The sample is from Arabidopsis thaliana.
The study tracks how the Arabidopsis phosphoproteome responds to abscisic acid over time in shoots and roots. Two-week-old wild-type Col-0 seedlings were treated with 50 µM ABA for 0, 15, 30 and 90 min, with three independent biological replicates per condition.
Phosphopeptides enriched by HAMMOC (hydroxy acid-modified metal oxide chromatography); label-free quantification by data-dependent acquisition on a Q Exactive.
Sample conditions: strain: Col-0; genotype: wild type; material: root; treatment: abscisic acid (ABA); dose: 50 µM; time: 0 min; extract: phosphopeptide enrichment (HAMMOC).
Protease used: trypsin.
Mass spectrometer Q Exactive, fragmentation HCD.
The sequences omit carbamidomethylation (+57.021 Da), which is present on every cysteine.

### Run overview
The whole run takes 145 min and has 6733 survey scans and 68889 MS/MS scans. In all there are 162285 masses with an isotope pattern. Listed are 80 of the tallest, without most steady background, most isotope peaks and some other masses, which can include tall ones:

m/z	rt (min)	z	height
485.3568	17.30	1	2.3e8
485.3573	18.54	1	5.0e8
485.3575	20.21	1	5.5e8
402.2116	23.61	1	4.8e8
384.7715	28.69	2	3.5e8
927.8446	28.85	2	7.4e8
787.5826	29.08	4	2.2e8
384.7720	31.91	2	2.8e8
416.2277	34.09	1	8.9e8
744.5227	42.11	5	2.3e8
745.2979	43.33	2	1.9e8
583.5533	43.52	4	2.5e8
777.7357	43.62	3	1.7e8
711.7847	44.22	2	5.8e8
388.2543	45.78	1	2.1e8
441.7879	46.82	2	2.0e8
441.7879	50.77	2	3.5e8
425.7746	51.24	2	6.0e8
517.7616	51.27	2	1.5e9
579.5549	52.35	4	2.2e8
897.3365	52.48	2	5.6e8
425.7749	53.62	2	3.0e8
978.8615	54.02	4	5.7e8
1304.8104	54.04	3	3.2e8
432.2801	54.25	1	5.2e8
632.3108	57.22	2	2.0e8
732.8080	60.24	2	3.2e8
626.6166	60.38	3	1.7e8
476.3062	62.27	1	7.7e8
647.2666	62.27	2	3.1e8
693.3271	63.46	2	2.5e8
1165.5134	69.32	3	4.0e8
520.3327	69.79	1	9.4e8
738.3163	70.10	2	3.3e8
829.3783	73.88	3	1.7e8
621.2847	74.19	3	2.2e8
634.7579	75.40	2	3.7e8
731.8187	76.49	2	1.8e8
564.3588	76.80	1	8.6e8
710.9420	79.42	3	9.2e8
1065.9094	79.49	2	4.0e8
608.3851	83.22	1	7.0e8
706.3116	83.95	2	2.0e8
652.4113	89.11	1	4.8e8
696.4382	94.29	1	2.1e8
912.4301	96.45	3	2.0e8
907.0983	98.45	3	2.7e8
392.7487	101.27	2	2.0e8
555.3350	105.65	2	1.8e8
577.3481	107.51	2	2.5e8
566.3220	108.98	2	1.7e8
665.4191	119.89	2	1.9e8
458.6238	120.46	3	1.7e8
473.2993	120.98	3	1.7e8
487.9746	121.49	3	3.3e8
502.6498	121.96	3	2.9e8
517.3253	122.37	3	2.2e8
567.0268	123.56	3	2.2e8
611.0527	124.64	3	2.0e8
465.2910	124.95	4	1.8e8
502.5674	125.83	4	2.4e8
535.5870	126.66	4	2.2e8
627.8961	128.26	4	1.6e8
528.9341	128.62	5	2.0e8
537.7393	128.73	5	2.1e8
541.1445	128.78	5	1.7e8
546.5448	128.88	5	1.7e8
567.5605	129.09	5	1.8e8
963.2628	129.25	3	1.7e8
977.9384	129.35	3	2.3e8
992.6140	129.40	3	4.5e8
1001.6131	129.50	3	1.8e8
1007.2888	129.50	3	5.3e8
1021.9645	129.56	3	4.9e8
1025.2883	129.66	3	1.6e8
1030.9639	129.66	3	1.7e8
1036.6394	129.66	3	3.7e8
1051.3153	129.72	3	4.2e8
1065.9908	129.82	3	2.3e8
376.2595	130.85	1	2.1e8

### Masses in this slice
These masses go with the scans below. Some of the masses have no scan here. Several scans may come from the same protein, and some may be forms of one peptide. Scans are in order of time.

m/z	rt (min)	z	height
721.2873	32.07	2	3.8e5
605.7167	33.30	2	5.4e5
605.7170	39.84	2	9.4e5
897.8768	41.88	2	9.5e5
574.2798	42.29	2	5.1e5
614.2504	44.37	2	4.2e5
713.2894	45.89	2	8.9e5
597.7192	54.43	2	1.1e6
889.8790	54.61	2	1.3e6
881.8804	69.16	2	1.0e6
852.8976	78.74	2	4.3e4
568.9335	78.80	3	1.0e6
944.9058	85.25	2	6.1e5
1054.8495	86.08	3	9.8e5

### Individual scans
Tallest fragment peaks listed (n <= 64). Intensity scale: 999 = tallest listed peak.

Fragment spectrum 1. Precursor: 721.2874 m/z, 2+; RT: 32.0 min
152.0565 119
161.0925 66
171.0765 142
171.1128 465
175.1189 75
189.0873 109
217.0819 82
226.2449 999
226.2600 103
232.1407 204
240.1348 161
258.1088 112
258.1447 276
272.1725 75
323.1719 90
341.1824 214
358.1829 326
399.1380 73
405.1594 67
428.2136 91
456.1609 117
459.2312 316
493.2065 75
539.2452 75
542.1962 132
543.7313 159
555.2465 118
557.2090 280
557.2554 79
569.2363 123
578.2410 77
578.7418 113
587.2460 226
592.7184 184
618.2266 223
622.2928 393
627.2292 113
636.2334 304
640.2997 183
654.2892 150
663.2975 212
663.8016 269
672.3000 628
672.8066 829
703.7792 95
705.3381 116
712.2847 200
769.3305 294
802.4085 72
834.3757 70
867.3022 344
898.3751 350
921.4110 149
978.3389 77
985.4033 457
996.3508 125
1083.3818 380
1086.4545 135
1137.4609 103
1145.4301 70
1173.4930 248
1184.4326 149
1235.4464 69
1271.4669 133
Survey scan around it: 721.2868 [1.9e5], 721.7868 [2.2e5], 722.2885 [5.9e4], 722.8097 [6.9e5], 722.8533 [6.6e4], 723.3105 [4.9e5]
Putative peptide: GLSTSEM(ox)YTGS(ph)GR 99%
Peak identities: int(ST-CO) (161.0925), int(ST-H2O) (171.0765), b2 (171.1128), y1 (175.1189), int(ST) (189.0873), int(SE) (217.0819), y2 (232.1407), b3-H2O (240.1348), b3 (258.1447), b4-H2O (341.1824), y4-H3PO4 (358.1829), y3 (399.1380), int(STSE) (405.1594), b5-H2O (428.2136), y4 (456.1609), y5-H3PO4 (459.2312), y9-H3PO4++ (493.2065), y9++ (542.1962), y10-H3PO4++ (543.7313), y5 (557.2090), b6-H2O (557.2554), y11-H3PO4++ (587.2460), y10++ (592.7184), y6-H3PO4 (622.2928), y11-H2O++ (627.2292), y11++ (636.2334), precursor-H3PO4++ (672.3000), precursor-H3PO4++ isotope (672.8066), precursor-H2O++ (712.2847), y7-H3PO4 (769.3305), y7 (867.3022), y8-H3PO4 (898.3751), y8-H2O (978.3389), y9-H3PO4 (985.4033), y8 (996.3508), y9 (1083.3818), y10-H3PO4 (1086.4545), y11-H3PO4 (1173.4930), y10 (1184.4326), y11 (1271.4669)

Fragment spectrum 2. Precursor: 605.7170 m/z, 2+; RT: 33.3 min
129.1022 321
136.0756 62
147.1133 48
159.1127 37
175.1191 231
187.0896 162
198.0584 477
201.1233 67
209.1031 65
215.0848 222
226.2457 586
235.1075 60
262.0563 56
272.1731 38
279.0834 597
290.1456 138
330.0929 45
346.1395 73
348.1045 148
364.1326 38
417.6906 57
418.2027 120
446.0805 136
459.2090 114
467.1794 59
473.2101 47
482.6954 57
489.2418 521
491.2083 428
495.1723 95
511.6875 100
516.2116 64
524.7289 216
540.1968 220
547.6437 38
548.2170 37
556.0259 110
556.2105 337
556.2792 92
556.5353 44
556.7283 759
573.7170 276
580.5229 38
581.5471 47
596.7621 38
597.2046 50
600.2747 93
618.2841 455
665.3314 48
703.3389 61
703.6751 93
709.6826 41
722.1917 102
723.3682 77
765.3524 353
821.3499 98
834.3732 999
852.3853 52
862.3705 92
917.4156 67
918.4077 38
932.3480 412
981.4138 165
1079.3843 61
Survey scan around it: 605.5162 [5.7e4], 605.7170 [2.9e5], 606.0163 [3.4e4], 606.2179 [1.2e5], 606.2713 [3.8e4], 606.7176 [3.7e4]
Putative peptide: MM(ox)S(ph)FEAQDR 99%
Peak identities: y1 (175.1191), b2-CH4SO (215.0848), b2 (279.0834), y2 (290.1456), b3-H3PO4 (348.1045), y7-H3PO4++ (417.6906), y3 (418.2027), b3 (446.0805), y4 (489.2418), y8-H3PO4++ (491.2083), b4-H3PO4 (495.1723), y8++ (540.1968), precursor-H3PO4++ (556.7283), precursor-CH4SO++ (573.7170), precursor-NH3++ (597.2046), y5-H2O (600.2747), y5 (618.2841), b5 (722.1917), y6 (765.3524), y7-H3PO4 (834.3732), y7 (932.3480), y8-H3PO4 (981.4138), y8 (1079.3843)

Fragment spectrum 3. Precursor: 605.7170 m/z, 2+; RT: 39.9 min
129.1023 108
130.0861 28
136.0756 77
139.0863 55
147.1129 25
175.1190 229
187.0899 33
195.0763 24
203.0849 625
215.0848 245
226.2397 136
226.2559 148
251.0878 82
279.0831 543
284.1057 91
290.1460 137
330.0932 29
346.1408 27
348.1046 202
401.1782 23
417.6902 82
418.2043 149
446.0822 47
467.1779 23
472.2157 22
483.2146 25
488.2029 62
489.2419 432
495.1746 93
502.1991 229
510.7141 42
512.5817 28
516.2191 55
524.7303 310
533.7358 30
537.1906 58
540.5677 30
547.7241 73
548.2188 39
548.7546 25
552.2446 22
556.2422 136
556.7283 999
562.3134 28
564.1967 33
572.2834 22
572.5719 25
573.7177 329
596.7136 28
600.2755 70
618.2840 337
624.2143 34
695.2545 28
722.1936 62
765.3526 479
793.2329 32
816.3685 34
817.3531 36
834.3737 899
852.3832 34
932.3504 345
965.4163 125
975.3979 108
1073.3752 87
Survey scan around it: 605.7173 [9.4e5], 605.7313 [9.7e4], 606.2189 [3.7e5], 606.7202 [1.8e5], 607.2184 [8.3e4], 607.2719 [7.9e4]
The same precursor as scan 2, but 7 min later. A modification may sit on another residue here, which would move the fragments between the two sites. The peaks in common include that scan's b5, y1, y2, y3, y4, y5, y6 and y7.
Putative peptide: M(ox)MS(ph)FEAQDR 98%
Peak identities: y1 (175.1190), b2-CH4SO (215.0848), a2 (251.0878), b2 (279.0831), y2 (290.1460), b3-H3PO4 (348.1046), y3-NH3 (401.1782), y7-H3PO4++ (417.6902), y3 (418.2043), b3 (446.0822), y4-NH3 (472.2157), y8-H3PO4++ (483.2146), y4 (489.2419), b4-H3PO4 (495.1746), precursor-H3PO4++ (556.7283), precursor-CH4SO++ (573.7177), precursor-H2O++ (596.7136), y5-H2O (600.2755), y5 (618.2840), b5-H3PO4 (624.2143), b6-H3PO4 (695.2545), b5 (722.1936), y6 (765.3526), b6 (793.2329), y7-H3PO4 (834.3737), y7 (932.3504), y8-H3PO4 (965.4163)

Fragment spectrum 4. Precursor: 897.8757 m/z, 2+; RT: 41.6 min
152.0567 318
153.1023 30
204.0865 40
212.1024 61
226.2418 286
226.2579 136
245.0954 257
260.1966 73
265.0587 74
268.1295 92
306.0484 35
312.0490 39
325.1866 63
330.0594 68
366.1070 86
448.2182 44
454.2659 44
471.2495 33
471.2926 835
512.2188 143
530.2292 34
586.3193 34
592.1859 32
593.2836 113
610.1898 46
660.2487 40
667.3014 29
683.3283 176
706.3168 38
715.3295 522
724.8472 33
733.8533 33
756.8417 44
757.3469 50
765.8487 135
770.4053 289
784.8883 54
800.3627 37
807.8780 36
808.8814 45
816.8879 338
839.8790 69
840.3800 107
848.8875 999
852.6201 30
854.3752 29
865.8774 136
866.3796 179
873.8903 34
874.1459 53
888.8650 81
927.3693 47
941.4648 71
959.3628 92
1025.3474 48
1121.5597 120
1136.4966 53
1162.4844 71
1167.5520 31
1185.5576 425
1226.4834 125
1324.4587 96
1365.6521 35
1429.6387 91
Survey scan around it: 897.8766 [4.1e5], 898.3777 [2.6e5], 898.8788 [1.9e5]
Putative peptide: S(ph)PTPM(ox)PM(ox)GNPSDPNLK 98%
Peak identities: int(NP) (212.1024), int(PM(ox)) (245.0954), y2 (260.1966), b2 (265.0587), b3-H3PO4 (268.1295), int(PNL) (325.1866), b3 (366.1070), y4-NH3 (454.2659), y4 (471.2926), b5-H3PO4 (512.2188), y5 (586.3193), b5-H2O (592.1859), y11++ (593.2836), b5 (610.1898), int(PM(ox)PM(ox)GN) (660.2487), y13-CH4SO++ (683.3283), y13-H2O++ (706.3168), y13++ (715.3295), y14-CH4SO++ (733.8533), y14-H2O++ (756.8417), y14-H2O++ isotope (757.3469), y14++ (765.8487), y7 (770.4053), precursor-H3PO4++ (848.8875), precursor-CH4SO++ (865.8774), precursor-CH4SO++ isotope (866.3796), precursor-H2O++ (888.8650), b9-H3PO4 (927.3693), y9 (941.4648), b9 (1025.3474), y11-CH4SO (1121.5597), y11-H2O (1167.5520), y11 (1185.5576), b12-H3PO4 (1226.4834), b12 (1324.4587), y13-CH4SO (1365.6521), y13 (1429.6387)

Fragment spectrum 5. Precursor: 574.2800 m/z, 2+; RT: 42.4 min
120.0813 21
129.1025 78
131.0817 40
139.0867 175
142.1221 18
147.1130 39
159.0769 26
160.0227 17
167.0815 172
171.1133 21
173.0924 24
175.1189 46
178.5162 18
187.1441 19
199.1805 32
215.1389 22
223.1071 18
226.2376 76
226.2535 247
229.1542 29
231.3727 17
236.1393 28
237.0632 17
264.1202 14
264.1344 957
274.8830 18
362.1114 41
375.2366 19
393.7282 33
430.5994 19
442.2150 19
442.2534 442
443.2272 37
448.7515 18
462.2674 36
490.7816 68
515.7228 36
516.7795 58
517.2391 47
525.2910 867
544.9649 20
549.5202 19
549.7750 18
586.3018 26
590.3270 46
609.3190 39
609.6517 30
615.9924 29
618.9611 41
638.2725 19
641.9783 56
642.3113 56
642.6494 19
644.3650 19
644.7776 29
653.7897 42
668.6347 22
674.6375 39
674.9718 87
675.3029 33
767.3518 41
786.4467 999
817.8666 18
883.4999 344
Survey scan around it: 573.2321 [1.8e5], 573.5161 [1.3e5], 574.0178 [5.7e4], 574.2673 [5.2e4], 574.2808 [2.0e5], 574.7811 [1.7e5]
Putative peptide: S(ph)PPPVQSLSR 99%
Peak identities: b2-H3PO4 (167.0815), y1 (175.1189), a2 (237.0632), b3-H3PO4 (264.1344), b3 (362.1114), y3 (375.2366), y7++ (393.7282), y8++ (442.2534), y4 (462.2674), y9++ (490.7816), precursor-H3PO4++ (525.2910), y5 (590.3270), y7 (786.4467), y8 (883.4999)

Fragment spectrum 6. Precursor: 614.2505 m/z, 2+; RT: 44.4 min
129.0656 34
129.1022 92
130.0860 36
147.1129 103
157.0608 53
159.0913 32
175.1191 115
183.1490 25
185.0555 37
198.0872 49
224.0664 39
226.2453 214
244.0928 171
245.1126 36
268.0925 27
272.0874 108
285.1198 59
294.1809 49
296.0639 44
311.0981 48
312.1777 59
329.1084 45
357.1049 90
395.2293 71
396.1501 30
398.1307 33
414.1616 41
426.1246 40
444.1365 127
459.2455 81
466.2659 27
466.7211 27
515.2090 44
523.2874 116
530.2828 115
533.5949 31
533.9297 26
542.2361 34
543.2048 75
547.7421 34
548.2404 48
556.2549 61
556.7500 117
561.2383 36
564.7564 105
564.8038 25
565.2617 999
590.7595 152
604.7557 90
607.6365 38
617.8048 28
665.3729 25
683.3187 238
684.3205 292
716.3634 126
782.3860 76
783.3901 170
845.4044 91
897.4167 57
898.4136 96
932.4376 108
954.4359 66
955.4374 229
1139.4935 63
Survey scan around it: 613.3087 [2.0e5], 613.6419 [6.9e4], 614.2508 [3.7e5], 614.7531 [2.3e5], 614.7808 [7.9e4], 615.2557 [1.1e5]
Putative peptide: S(ph)QSEWAFHR 99%
Peak identities: immonium W (159.0913), y1 (175.1191), b2-H3PO4 (198.0872), b3-H3PO4 (285.1198), b2 (296.0639), y2 (312.1777), b4-H3PO4 (414.1616), y3 (459.2455), y7++ (466.7211), y4 (530.2828), precursor-H3PO4++ (565.2617), y5 (716.3634), y6 (845.4044), y7 (932.4376)

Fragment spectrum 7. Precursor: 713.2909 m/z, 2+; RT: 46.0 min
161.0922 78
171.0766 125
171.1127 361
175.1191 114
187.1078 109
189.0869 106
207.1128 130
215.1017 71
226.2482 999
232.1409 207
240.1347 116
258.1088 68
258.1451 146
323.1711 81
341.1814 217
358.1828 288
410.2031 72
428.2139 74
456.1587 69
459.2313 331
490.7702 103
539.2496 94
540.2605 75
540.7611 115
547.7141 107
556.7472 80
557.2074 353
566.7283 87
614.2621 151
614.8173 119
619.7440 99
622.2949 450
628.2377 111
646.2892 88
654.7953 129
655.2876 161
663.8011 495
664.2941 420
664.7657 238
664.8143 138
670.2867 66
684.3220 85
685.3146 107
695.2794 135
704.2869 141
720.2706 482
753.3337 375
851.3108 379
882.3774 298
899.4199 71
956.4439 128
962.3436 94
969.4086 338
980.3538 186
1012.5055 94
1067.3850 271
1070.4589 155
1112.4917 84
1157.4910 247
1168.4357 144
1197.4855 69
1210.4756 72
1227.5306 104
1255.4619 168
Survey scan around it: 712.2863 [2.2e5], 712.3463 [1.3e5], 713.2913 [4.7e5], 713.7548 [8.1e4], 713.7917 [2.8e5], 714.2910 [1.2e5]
Compared with scan 1, this peptide measures about 15.99 Da lighter. The peaks in common include that scan's b2, b3, y1, y2, y4 and y5. Moved by the same mass: that scan's y7 to 851.3108, y8 to 980.3538, y9 to 1067.3850, y10 to 1168.4357, y11 to 1255.4619.
Putative peptide: GLSTSEMYTGS(ph)GR 99%
Peak identities: int(ST-CO) (161.0922), int(ST-H2O) (171.0766), b2 (171.1127), y1 (175.1191), int(ST) (189.0869), y2 (232.1409), b3-H2O (240.1347), b3 (258.1451), b4-H2O (341.1814), y4-H3PO4 (358.1828), b5-H2O (428.2139), y4 (456.1587), y5-H3PO4 (459.2313), y5 (557.2074), y6-H3PO4 (622.2949), y11++ (628.2377), precursor-H3PO4++ (664.2941), precursor-H2O++ (704.2869), y6 (720.2706), y7-H3PO4 (753.3337), y7 (851.3108), y8-H3PO4 (882.3774), y8-H2O (962.3436), y9-H3PO4 (969.4086), y8 (980.3538), y9 (1067.3850), y10-H3PO4 (1070.4589), y11-H3PO4 (1157.4910), y10 (1168.4357), y11 (1255.4619)

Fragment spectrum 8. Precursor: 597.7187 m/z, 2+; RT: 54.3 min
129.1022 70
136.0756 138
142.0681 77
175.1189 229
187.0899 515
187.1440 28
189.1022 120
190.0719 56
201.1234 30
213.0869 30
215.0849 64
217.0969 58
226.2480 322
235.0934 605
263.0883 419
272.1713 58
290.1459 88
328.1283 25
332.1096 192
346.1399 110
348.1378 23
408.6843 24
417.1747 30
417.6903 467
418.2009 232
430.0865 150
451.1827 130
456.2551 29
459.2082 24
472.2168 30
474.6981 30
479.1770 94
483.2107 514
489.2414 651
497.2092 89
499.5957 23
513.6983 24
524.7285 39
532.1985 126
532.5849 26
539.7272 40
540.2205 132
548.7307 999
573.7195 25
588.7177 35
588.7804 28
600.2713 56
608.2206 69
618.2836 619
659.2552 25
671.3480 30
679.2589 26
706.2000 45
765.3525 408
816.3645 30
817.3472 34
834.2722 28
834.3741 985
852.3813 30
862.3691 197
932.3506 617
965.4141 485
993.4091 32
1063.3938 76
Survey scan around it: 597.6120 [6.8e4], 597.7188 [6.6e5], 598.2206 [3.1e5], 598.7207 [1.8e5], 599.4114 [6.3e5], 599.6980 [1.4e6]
Compared with scan 2, this peptide measures about 16.00 Da lighter. The peaks in common include that scan's y1, y2, y3, y4, y5, y6 and y7. Shifted by that mass, divided by the ion's charge: scan 2's b2 to 263.0883, b3 to 430.0865, b5 to 706.2000, y8 to 1063.3938, y8++ to 532.1985.
Putative peptide: MMS(ph)FEAQDR 99%
Peak identities: y1 (175.1189), a2 (235.0934), b2 (263.0883), y2 (290.1459), b3-H3PO4 (332.1096), y7-H3PO4++ (417.6903), y3 (418.2009), b3 (430.0865), y4-NH3 (472.2168), b4-H3PO4 (479.1770), y8-H3PO4++ (483.2107), y4 (489.2414), y8++ (532.1985), precursor-H3PO4++ (548.7307), precursor-H2O++ (588.7177), y5-H2O (600.2713), b5-H3PO4 (608.2206), y5 (618.2836), b6-H3PO4 (679.2589), b5 (706.2000), y6 (765.3525), y7-H3PO4 (834.3741), y7 (932.3506), y8-H3PO4 (965.4141), y8 (1063.3938)

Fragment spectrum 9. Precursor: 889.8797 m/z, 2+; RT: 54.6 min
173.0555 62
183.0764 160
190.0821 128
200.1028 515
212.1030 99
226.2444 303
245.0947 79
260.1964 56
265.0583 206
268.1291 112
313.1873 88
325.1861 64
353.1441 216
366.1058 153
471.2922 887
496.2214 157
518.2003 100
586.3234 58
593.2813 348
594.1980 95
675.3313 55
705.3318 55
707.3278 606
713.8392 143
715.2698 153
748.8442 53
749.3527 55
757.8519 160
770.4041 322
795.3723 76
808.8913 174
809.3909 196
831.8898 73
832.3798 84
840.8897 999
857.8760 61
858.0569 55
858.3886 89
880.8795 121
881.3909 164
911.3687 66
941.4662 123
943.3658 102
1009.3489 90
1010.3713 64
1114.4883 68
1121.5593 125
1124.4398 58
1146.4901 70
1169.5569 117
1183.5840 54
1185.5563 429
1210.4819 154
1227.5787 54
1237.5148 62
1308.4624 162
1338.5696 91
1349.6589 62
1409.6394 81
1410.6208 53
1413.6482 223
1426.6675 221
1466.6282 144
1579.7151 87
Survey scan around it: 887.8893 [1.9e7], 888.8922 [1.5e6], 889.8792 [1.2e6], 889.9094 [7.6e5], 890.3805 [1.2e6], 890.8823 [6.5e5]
Compared with scan 4, this peptide measures about 15.99 Da lighter. The peaks in common include that scan's b3, y2, y4, y5, y7, y9, y11 and y11++. Moved by the same mass, divided by the ion's charge: scan 4's b5 to 594.1980, b9 to 1009.3489, b12 to 1308.4624, y13 to 1413.6482, y13++ to 707.3278.
Putative peptide: S(ph)PTPMPM(ox)GNPSDPNLK 98%
Peak identities: int(NP) (212.1030), int(PM(ox)) (245.0947), y2 (260.1964), b2 (265.0583), b3-H3PO4 (268.1291), int(PNL) (325.1861), b3 (366.1058), y4 (471.2922), b5-H3PO4 (496.2214), y5 (586.3234), y11++ (593.2813), b5 (594.1980), y13-CH4SO++ (675.3313), y13++ (707.3278), y14-H2O++ (748.8442), y14-H2O++ isotope (749.3527), y14++ (757.8519), y7 (770.4041), precursor-H3PO4++ (840.8897), precursor-CH4SO++ (857.8760), precursor-H2O++ (880.8795), b9-H3PO4 (911.3687), y9 (941.4662), b9 (1009.3489), y11-CH4SO (1121.5593), y11 (1185.5563), b12-H3PO4 (1210.4819), b12 (1308.4624), y13-CH4SO (1349.6589), y13 (1413.6482)

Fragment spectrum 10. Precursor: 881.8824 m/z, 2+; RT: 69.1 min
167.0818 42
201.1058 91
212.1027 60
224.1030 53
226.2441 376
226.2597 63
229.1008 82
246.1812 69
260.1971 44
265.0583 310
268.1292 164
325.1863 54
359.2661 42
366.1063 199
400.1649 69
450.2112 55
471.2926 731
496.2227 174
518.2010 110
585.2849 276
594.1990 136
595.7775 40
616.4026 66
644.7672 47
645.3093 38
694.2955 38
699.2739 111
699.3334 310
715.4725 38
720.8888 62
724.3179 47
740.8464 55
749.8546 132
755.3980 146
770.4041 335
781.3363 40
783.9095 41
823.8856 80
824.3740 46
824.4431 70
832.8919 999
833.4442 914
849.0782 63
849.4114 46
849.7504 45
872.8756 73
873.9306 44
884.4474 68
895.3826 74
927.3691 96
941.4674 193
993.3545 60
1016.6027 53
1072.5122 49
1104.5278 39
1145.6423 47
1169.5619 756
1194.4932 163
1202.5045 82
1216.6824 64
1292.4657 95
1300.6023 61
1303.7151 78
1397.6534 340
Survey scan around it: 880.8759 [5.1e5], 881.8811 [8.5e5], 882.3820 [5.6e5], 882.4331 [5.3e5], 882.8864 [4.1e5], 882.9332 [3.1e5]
Relative to scan 9, the neutral mass is about 15.99 Da lighter. Recurring here: that scan's b2, b3, b5, y2, y4, y7 and y9. Shifted by that mass, divided by the ion's charge: scan 9's b9 to 993.3545, b12 to 1292.4657, y11 to 1169.5619, y11++ to 585.2849, y13 to 1397.6534.
Putative peptide: S(ph)PTPMPMGNPSDPNLK 99%
Peak identities: b2-H3PO4 (167.0818), int(PM-CO) (201.1058), int(NP) (212.1027), int(PM) (229.1008), y2 (260.1971), b2 (265.0583), b3-H3PO4 (268.1292), int(PNL) (325.1863), b3 (366.1063), int(PMGN) (400.1649), y4 (471.2926), b5-H3PO4 (496.2227), y11++ (585.2849), b5 (594.1990), y13++ (699.3334), b7-H3PO4 (724.3179), y14-H2O++ (740.8464), y14++ (749.8546), y7 (770.4041), b8-H3PO4 (781.3363), precursor-H3PO4++ (832.8919), precursor-H2O++ (872.8756), y8 (884.4474), b9-H3PO4 (895.3826), y9 (941.4674), b9 (993.3545), y10 (1072.5122), y11 (1169.5619), b12-H3PO4 (1194.4932), b12 (1292.4657), y12 (1300.6023), y13 (1397.6534)

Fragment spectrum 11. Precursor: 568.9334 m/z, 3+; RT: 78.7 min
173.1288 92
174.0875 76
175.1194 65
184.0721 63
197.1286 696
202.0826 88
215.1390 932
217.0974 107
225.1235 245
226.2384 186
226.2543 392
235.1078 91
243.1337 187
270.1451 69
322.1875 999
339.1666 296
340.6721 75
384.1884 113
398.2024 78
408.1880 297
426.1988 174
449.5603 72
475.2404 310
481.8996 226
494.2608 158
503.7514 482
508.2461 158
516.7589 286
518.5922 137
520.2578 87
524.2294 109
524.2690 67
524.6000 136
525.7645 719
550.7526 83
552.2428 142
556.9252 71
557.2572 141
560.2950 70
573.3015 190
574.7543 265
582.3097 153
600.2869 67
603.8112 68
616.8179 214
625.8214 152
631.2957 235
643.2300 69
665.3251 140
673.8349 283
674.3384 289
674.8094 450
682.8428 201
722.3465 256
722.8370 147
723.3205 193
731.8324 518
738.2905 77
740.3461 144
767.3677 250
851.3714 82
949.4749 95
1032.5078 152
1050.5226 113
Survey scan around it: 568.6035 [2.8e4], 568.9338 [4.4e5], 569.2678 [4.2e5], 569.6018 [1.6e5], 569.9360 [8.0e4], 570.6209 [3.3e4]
Putative peptide: ELNSLTS(ph)ISKDDFR 99%
Peak identities: int(NS-CO) (174.0875), y1 (175.1194), int(NS-H2O) (184.0721), int(NS) (202.0826), a2 (215.1390), b2-H2O (225.1235), b2 (243.1337), y2 (322.1875), b3-H2O (339.1666), y5++ (340.6721), y6++ (384.1884), b4-H2O (426.1988), y8-H3PO4++ (475.2404), y8++ (524.2294), y9-H3PO4++ (525.7645), y4 (552.2428), y9++ (574.7543), y10-H3PO4++ (582.3097), y11-H3PO4++ (625.8214), y10++ (631.2957), y11++ (674.8094), y12-H3PO4++ (682.8428), y12-NH3++ (723.3205), y12++ (731.8324), y6 (767.3677), y8-H3PO4 (949.4749), y9-H3PO4 (1050.5226)

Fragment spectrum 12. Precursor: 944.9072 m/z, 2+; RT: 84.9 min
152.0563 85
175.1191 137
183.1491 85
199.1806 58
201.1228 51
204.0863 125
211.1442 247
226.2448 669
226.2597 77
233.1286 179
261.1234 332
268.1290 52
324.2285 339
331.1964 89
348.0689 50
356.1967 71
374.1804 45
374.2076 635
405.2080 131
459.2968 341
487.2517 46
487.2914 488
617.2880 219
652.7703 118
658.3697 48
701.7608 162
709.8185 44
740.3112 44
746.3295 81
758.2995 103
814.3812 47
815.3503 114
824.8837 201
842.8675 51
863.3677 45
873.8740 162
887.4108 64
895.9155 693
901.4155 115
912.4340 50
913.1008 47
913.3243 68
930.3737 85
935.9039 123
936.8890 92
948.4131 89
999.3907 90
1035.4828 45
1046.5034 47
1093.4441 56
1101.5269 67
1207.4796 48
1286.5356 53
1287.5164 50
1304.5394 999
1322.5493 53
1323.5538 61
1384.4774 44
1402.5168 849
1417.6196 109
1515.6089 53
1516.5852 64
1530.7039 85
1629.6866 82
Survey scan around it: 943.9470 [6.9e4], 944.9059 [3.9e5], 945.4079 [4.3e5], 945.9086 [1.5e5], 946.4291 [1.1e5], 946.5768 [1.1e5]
Putative peptide: YPLLPNYDS(ph)EPDTER 99%
Peak identities: y1 (175.1191), int(PL-CO) (183.1491), int(PL) (211.1442), a2 (233.1286), b2 (261.1234), int(PLL) (324.2285), b3-H2O (356.1967), b3 (374.2076), y3 (405.2080), a4 (459.2968), b4 (487.2914), y5 (617.2880), y11-H3PO4++ (652.7703), y11++ (701.7608), y6 (746.3295), y12++ (758.2995), y14-H3PO4++ (814.3812), y7-H3PO4 (815.3503), y14++ (863.3677), precursor-H3PO4++ (895.9155), y7 (913.3243), y8-H3PO4 (930.3737), precursor-H2O++ (935.9039), y9-H3PO4 (1093.4441), y10-H3PO4 (1207.4796), y11-H3PO4 (1304.5394), y11 (1402.5168), y12-H3PO4 (1417.6196), y12 (1515.6089), y13-H3PO4 (1530.7039)

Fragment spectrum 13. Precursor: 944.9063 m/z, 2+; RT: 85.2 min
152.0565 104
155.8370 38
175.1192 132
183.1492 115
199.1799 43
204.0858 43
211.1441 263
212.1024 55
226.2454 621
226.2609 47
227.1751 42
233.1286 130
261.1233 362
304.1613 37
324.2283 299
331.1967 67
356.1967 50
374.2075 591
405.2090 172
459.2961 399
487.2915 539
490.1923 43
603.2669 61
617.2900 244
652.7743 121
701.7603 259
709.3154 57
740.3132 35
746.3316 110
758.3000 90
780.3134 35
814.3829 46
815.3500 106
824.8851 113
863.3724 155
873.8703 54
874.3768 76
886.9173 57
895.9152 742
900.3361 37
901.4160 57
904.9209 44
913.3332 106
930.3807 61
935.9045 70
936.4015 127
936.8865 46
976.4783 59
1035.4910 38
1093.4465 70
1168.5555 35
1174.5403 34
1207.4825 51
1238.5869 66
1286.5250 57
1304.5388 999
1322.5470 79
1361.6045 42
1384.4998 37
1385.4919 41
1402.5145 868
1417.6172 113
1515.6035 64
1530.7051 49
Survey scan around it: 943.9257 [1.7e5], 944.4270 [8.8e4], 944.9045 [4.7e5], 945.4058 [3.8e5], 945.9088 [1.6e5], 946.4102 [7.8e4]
Same precursor as scan 12 and at about the same time. Recurring here: scan 12's y5, y6, y7, y11, y11++, y12, y12++ and y14++.
Putative peptide: YPLLPNYDS(ph)EPDTER 99%
Peak identities: y1 (175.1192), int(PL-CO) (183.1492), int(LL-CO) (199.1799), int(PL) (211.1441), int(PN) (212.1024), int(LL) (227.1751), a2 (233.1286), b2 (261.1233), y2 (304.1613), int(PLL) (324.2283), b3-H2O (356.1967), b3 (374.2075), y3 (405.2090), a4 (459.2961), b4 (487.2915), int(PNYD) (490.1923), y5 (617.2900), y11-H3PO4++ (652.7743), y11++ (701.7603), y12-H3PO4++ (709.3154), y6 (746.3316), y12++ (758.3000), y14-H3PO4++ (814.3829), y7-H3PO4 (815.3500), y14++ (863.3724), precursor-H3PO4++ (895.9152), y7 (913.3332), y8-H3PO4 (930.3807), precursor-H2O++ (935.9045), precursor-H2O++ isotope (936.4015), b8 (976.4783), y9-H3PO4 (1093.4465), b10-H3PO4 (1174.5403), y10-H3PO4 (1207.4825), y11-H3PO4 (1304.5388), y11-H2O (1384.4998), y11-NH3 (1385.4919), y11 (1402.5145), y12-H3PO4 (1417.6172), y12 (1515.6035), y13-H3PO4 (1530.7051)

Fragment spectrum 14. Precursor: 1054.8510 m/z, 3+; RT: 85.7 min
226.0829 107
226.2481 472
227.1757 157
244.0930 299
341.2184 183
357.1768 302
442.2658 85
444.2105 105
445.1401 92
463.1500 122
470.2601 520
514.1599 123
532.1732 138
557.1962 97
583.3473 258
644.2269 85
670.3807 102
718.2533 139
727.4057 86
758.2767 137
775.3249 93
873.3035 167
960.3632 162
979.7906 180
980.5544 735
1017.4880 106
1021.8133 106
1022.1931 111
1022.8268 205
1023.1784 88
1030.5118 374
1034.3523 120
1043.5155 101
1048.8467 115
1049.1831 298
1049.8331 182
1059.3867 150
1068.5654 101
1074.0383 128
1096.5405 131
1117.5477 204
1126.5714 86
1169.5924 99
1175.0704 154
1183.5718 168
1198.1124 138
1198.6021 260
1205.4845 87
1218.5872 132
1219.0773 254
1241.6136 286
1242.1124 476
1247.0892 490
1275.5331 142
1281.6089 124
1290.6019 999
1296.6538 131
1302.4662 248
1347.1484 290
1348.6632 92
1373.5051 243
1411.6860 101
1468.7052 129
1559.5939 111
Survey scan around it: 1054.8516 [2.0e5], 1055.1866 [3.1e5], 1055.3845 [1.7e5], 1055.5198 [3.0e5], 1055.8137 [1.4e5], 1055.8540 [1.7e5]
Putative peptide: LINELSGSDSSPTTNTIERS(ph)PPPVQSLSR 65% / LINELSGSDSSPTTNT(ph)IERSPPPVQSLSR 5% / LINELSGSDSSPTT(ph)NTIERSPPPVQSLSR 5%
Peak identities, taking the likeliest candidate: int(NE-H2O) (226.0829), b2 (227.1757), int(NE) (244.0930), b3 (341.2184), int(INE) (357.1768), a4 (442.2658), int(NELS) (444.2105), b4 (470.2601), b5 (583.3473), b6 (670.3807), b7 (727.4057), y9 (980.5544), precursor-H3PO4+++ (1022.1931), y18++ (1030.5118), precursor-H2O+++ (1048.8467), precursor-NH3+++ (1049.1831), y20-H3PO4++ (1068.5654), y19++ (1074.0383), y20++ (1117.5477), y22-H3PO4++ (1169.5924), y21++ (1175.0704), y23-H3PO4++ (1198.1124), y22++ (1218.5872), y24-H3PO4++ (1241.6136), y24-H3PO4++ isotope (1242.1124), y23++ (1247.0892), y24-H2O++ (1281.6089), y24++ (1290.6019), y25++ (1347.1484), y26++ (1411.6860), y27++ (1468.7052)

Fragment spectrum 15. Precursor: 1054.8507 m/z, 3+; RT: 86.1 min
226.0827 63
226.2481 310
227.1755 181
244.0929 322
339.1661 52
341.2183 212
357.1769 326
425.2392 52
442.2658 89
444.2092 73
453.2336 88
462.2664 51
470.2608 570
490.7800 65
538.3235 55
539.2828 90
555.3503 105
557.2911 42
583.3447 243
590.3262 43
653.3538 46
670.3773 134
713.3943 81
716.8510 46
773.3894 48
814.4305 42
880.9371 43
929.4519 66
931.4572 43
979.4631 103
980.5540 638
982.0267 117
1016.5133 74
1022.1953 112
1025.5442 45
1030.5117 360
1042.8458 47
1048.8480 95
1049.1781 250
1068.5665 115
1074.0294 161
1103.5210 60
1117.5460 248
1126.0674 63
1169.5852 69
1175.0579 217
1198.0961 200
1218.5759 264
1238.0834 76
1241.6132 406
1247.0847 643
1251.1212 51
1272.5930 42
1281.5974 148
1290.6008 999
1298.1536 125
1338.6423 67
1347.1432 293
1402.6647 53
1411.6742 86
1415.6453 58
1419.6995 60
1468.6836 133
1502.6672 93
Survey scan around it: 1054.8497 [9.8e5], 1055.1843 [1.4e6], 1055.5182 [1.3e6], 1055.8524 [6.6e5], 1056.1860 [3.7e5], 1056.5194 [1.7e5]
Relative to scan 5, the neutral mass is about 2014.98 Da heavier. The peaks in common include scan 5's y4, y5 and y9++.
Putative peptide: LINELSGSDSSPTTNTIERS(ph)PPPVQSLSR 98%
Peak identities: int(NE-H2O) (226.0827), b2 (227.1755), int(NE) (244.0929), int(INE-H2O) (339.1661), b3 (341.2183), int(INE) (357.1769), a4 (442.2658), int(NELS) (444.2092), b4-NH3 (453.2336), y4 (462.2664), b4 (470.2608), y9++ (490.7800), a5 (555.3503), b5 (583.3447), y5 (590.3262), b6-NH3 (653.3538), b6 (670.3773), y12++ (716.8510), y13++ (773.3894), b8 (814.4305), y15++ (880.9371), b9 (929.4519), y16++ (931.4572), y27+++ (979.4631), y9 (980.5540), precursor-H3PO4+++ (1022.1953), y18++ (1030.5117), precursor-H2O+++ (1048.8480), precursor-NH3+++ (1049.1781), y19++ (1074.0294), b11 (1103.5210), y20++ (1117.5460), y21-H3PO4++ (1126.0674), y22-H3PO4++ (1169.5852), y21++ (1175.0579), y23-H3PO4++ (1198.0961), y22++ (1218.5759), y23-H2O++ (1238.0834), y24-H3PO4++ (1241.6132), y23++ (1247.0847), y24-H2O++ (1281.5974), y24++ (1290.6008), y25-H3PO4++ (1298.1536), y25++ (1347.1432), b14 (1402.6647), y26++ (1411.6742), y27-H3PO4++ (1419.6995), y27++ (1468.6836)

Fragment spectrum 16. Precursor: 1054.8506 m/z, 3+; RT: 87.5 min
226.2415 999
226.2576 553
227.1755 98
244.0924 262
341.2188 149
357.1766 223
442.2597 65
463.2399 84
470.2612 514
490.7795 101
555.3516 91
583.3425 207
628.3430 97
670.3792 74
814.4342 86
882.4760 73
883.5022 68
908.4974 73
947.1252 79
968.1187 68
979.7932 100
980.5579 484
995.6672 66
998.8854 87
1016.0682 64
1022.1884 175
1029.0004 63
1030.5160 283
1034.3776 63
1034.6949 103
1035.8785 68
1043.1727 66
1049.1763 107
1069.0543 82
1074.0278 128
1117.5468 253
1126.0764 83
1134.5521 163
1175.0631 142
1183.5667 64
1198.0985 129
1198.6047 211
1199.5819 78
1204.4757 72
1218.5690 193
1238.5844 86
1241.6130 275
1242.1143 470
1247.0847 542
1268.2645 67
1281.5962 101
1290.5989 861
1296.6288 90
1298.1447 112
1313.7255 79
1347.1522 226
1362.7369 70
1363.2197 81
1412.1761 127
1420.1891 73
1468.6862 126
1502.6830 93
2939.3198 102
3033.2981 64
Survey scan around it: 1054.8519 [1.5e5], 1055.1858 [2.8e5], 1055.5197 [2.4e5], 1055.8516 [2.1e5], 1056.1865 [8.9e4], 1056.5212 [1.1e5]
Same precursor as scan 15. The peaks in common include that scan's y19++, y20++, y21++, y22++, y23++, y24++, y25++ and y27++.
Putative peptide: LINELSGSDSSPTTNTIERS(ph)PPPVQSLSR 70% / LINELSGSDSSPTT(ph)NTIERSPPPVQSLSR 10% / LINELSGSDSSPTTNT(ph)IERSPPPVQSLSR 10%
Peak identities, taking the likeliest candidate: b2 (227.1755), int(NE) (244.0924), b3 (341.2188), int(INE) (357.1766), y8++ (442.2597), b4 (470.2612), y9++ (490.7795), a5 (555.3516), b5 (583.3425), b6 (670.3792), b8 (814.4342), y16-H3PO4++ (882.4760), y8 (883.5022), y9 (980.5579), precursor-H3PO4+++ (1022.1884), y18++ (1030.5160), precursor-NH3+++ (1049.1763), y19++ (1074.0278), y20++ (1117.5468), y21-H3PO4++ (1126.0764), y21++ (1175.0631), y23-H3PO4++ (1198.0985), y23-H3PO4++ isotope (1198.6047), y22++ (1218.5690), y23-NH3++ (1238.5844), y24-H3PO4++ (1241.6130), y24-H3PO4++ isotope (1242.1143), y23++ (1247.0847), y24-H2O++ (1281.5962), y24++ (1290.5989), y25-H3PO4++ (1298.1447), y25++ (1347.1522), y27++ (1468.6862)

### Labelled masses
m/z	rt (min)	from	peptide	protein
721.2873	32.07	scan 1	GLSTSEM(ox)YTGS(ph)GR	Protein kinase superfamily protein (F4K946)
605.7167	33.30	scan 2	MM(ox)S(ph)FEAQDR	GYF domain-containing protein (F4I983)
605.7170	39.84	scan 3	M(ox)MS(ph)FEAQDR	GYF domain-containing protein (F4I983)
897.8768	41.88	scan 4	S(ph)PTPM(ox)PM(ox)GNPSDPNLK	GYF domain-containing protein (F4I983)
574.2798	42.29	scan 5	S(ph)PPPVQSLSR	BZIP25
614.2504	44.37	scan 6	S(ph)QSEWAFHR	BZIP25
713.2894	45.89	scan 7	GLSTSEMYTGS(ph)GR	Protein kinase superfamily protein (F4K946)
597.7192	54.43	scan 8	MMS(ph)FEAQDR	GYF domain-containing protein (F4I983)
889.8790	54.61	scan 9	S(ph)PTPMPM(ox)GNPSDPNLK	GYF domain-containing protein (F4I983)
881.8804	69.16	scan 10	S(ph)PTPMPMGNPSDPNLK	GYF domain-containing protein (F4I983)
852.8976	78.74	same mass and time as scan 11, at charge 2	ELNSLTS(ph)ISKDDFR	Protein kinase superfamily protein (F4K946)
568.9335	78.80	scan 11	ELNSLTS(ph)ISKDDFR	Protein kinase superfamily protein (F4K946)
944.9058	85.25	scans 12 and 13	YPLLPNYDS(ph)EPDTER	Protein kinase superfamily protein (F4K946)
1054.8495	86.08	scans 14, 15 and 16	LINELSGSDSSPTTNTIERS(ph)PPPVQSLSR	BZIP25

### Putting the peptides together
- Scans 1, 7, 11, 12 and 13: 3 peptides of Protein kinase superfamily protein (At5g56890, F4K946). These scans cover residues 1009-1022 and 1041-1068 of its 1113 residues.
- Scans 2, 3, 4, 8, 9 and 10: 2 peptides of GYF domain-containing protein (At1g24300, F4I983). These scans cover residues 50-65 and 1309-1317 of its 1495 residues.
- Scans 5, 6, 15 and 16: 3 peptides of Basic leucine zipper 25 (BZIP25, Q9M1G6). These scans cover residues 43-80 of its 403 residues. Scan 14 may belong here too.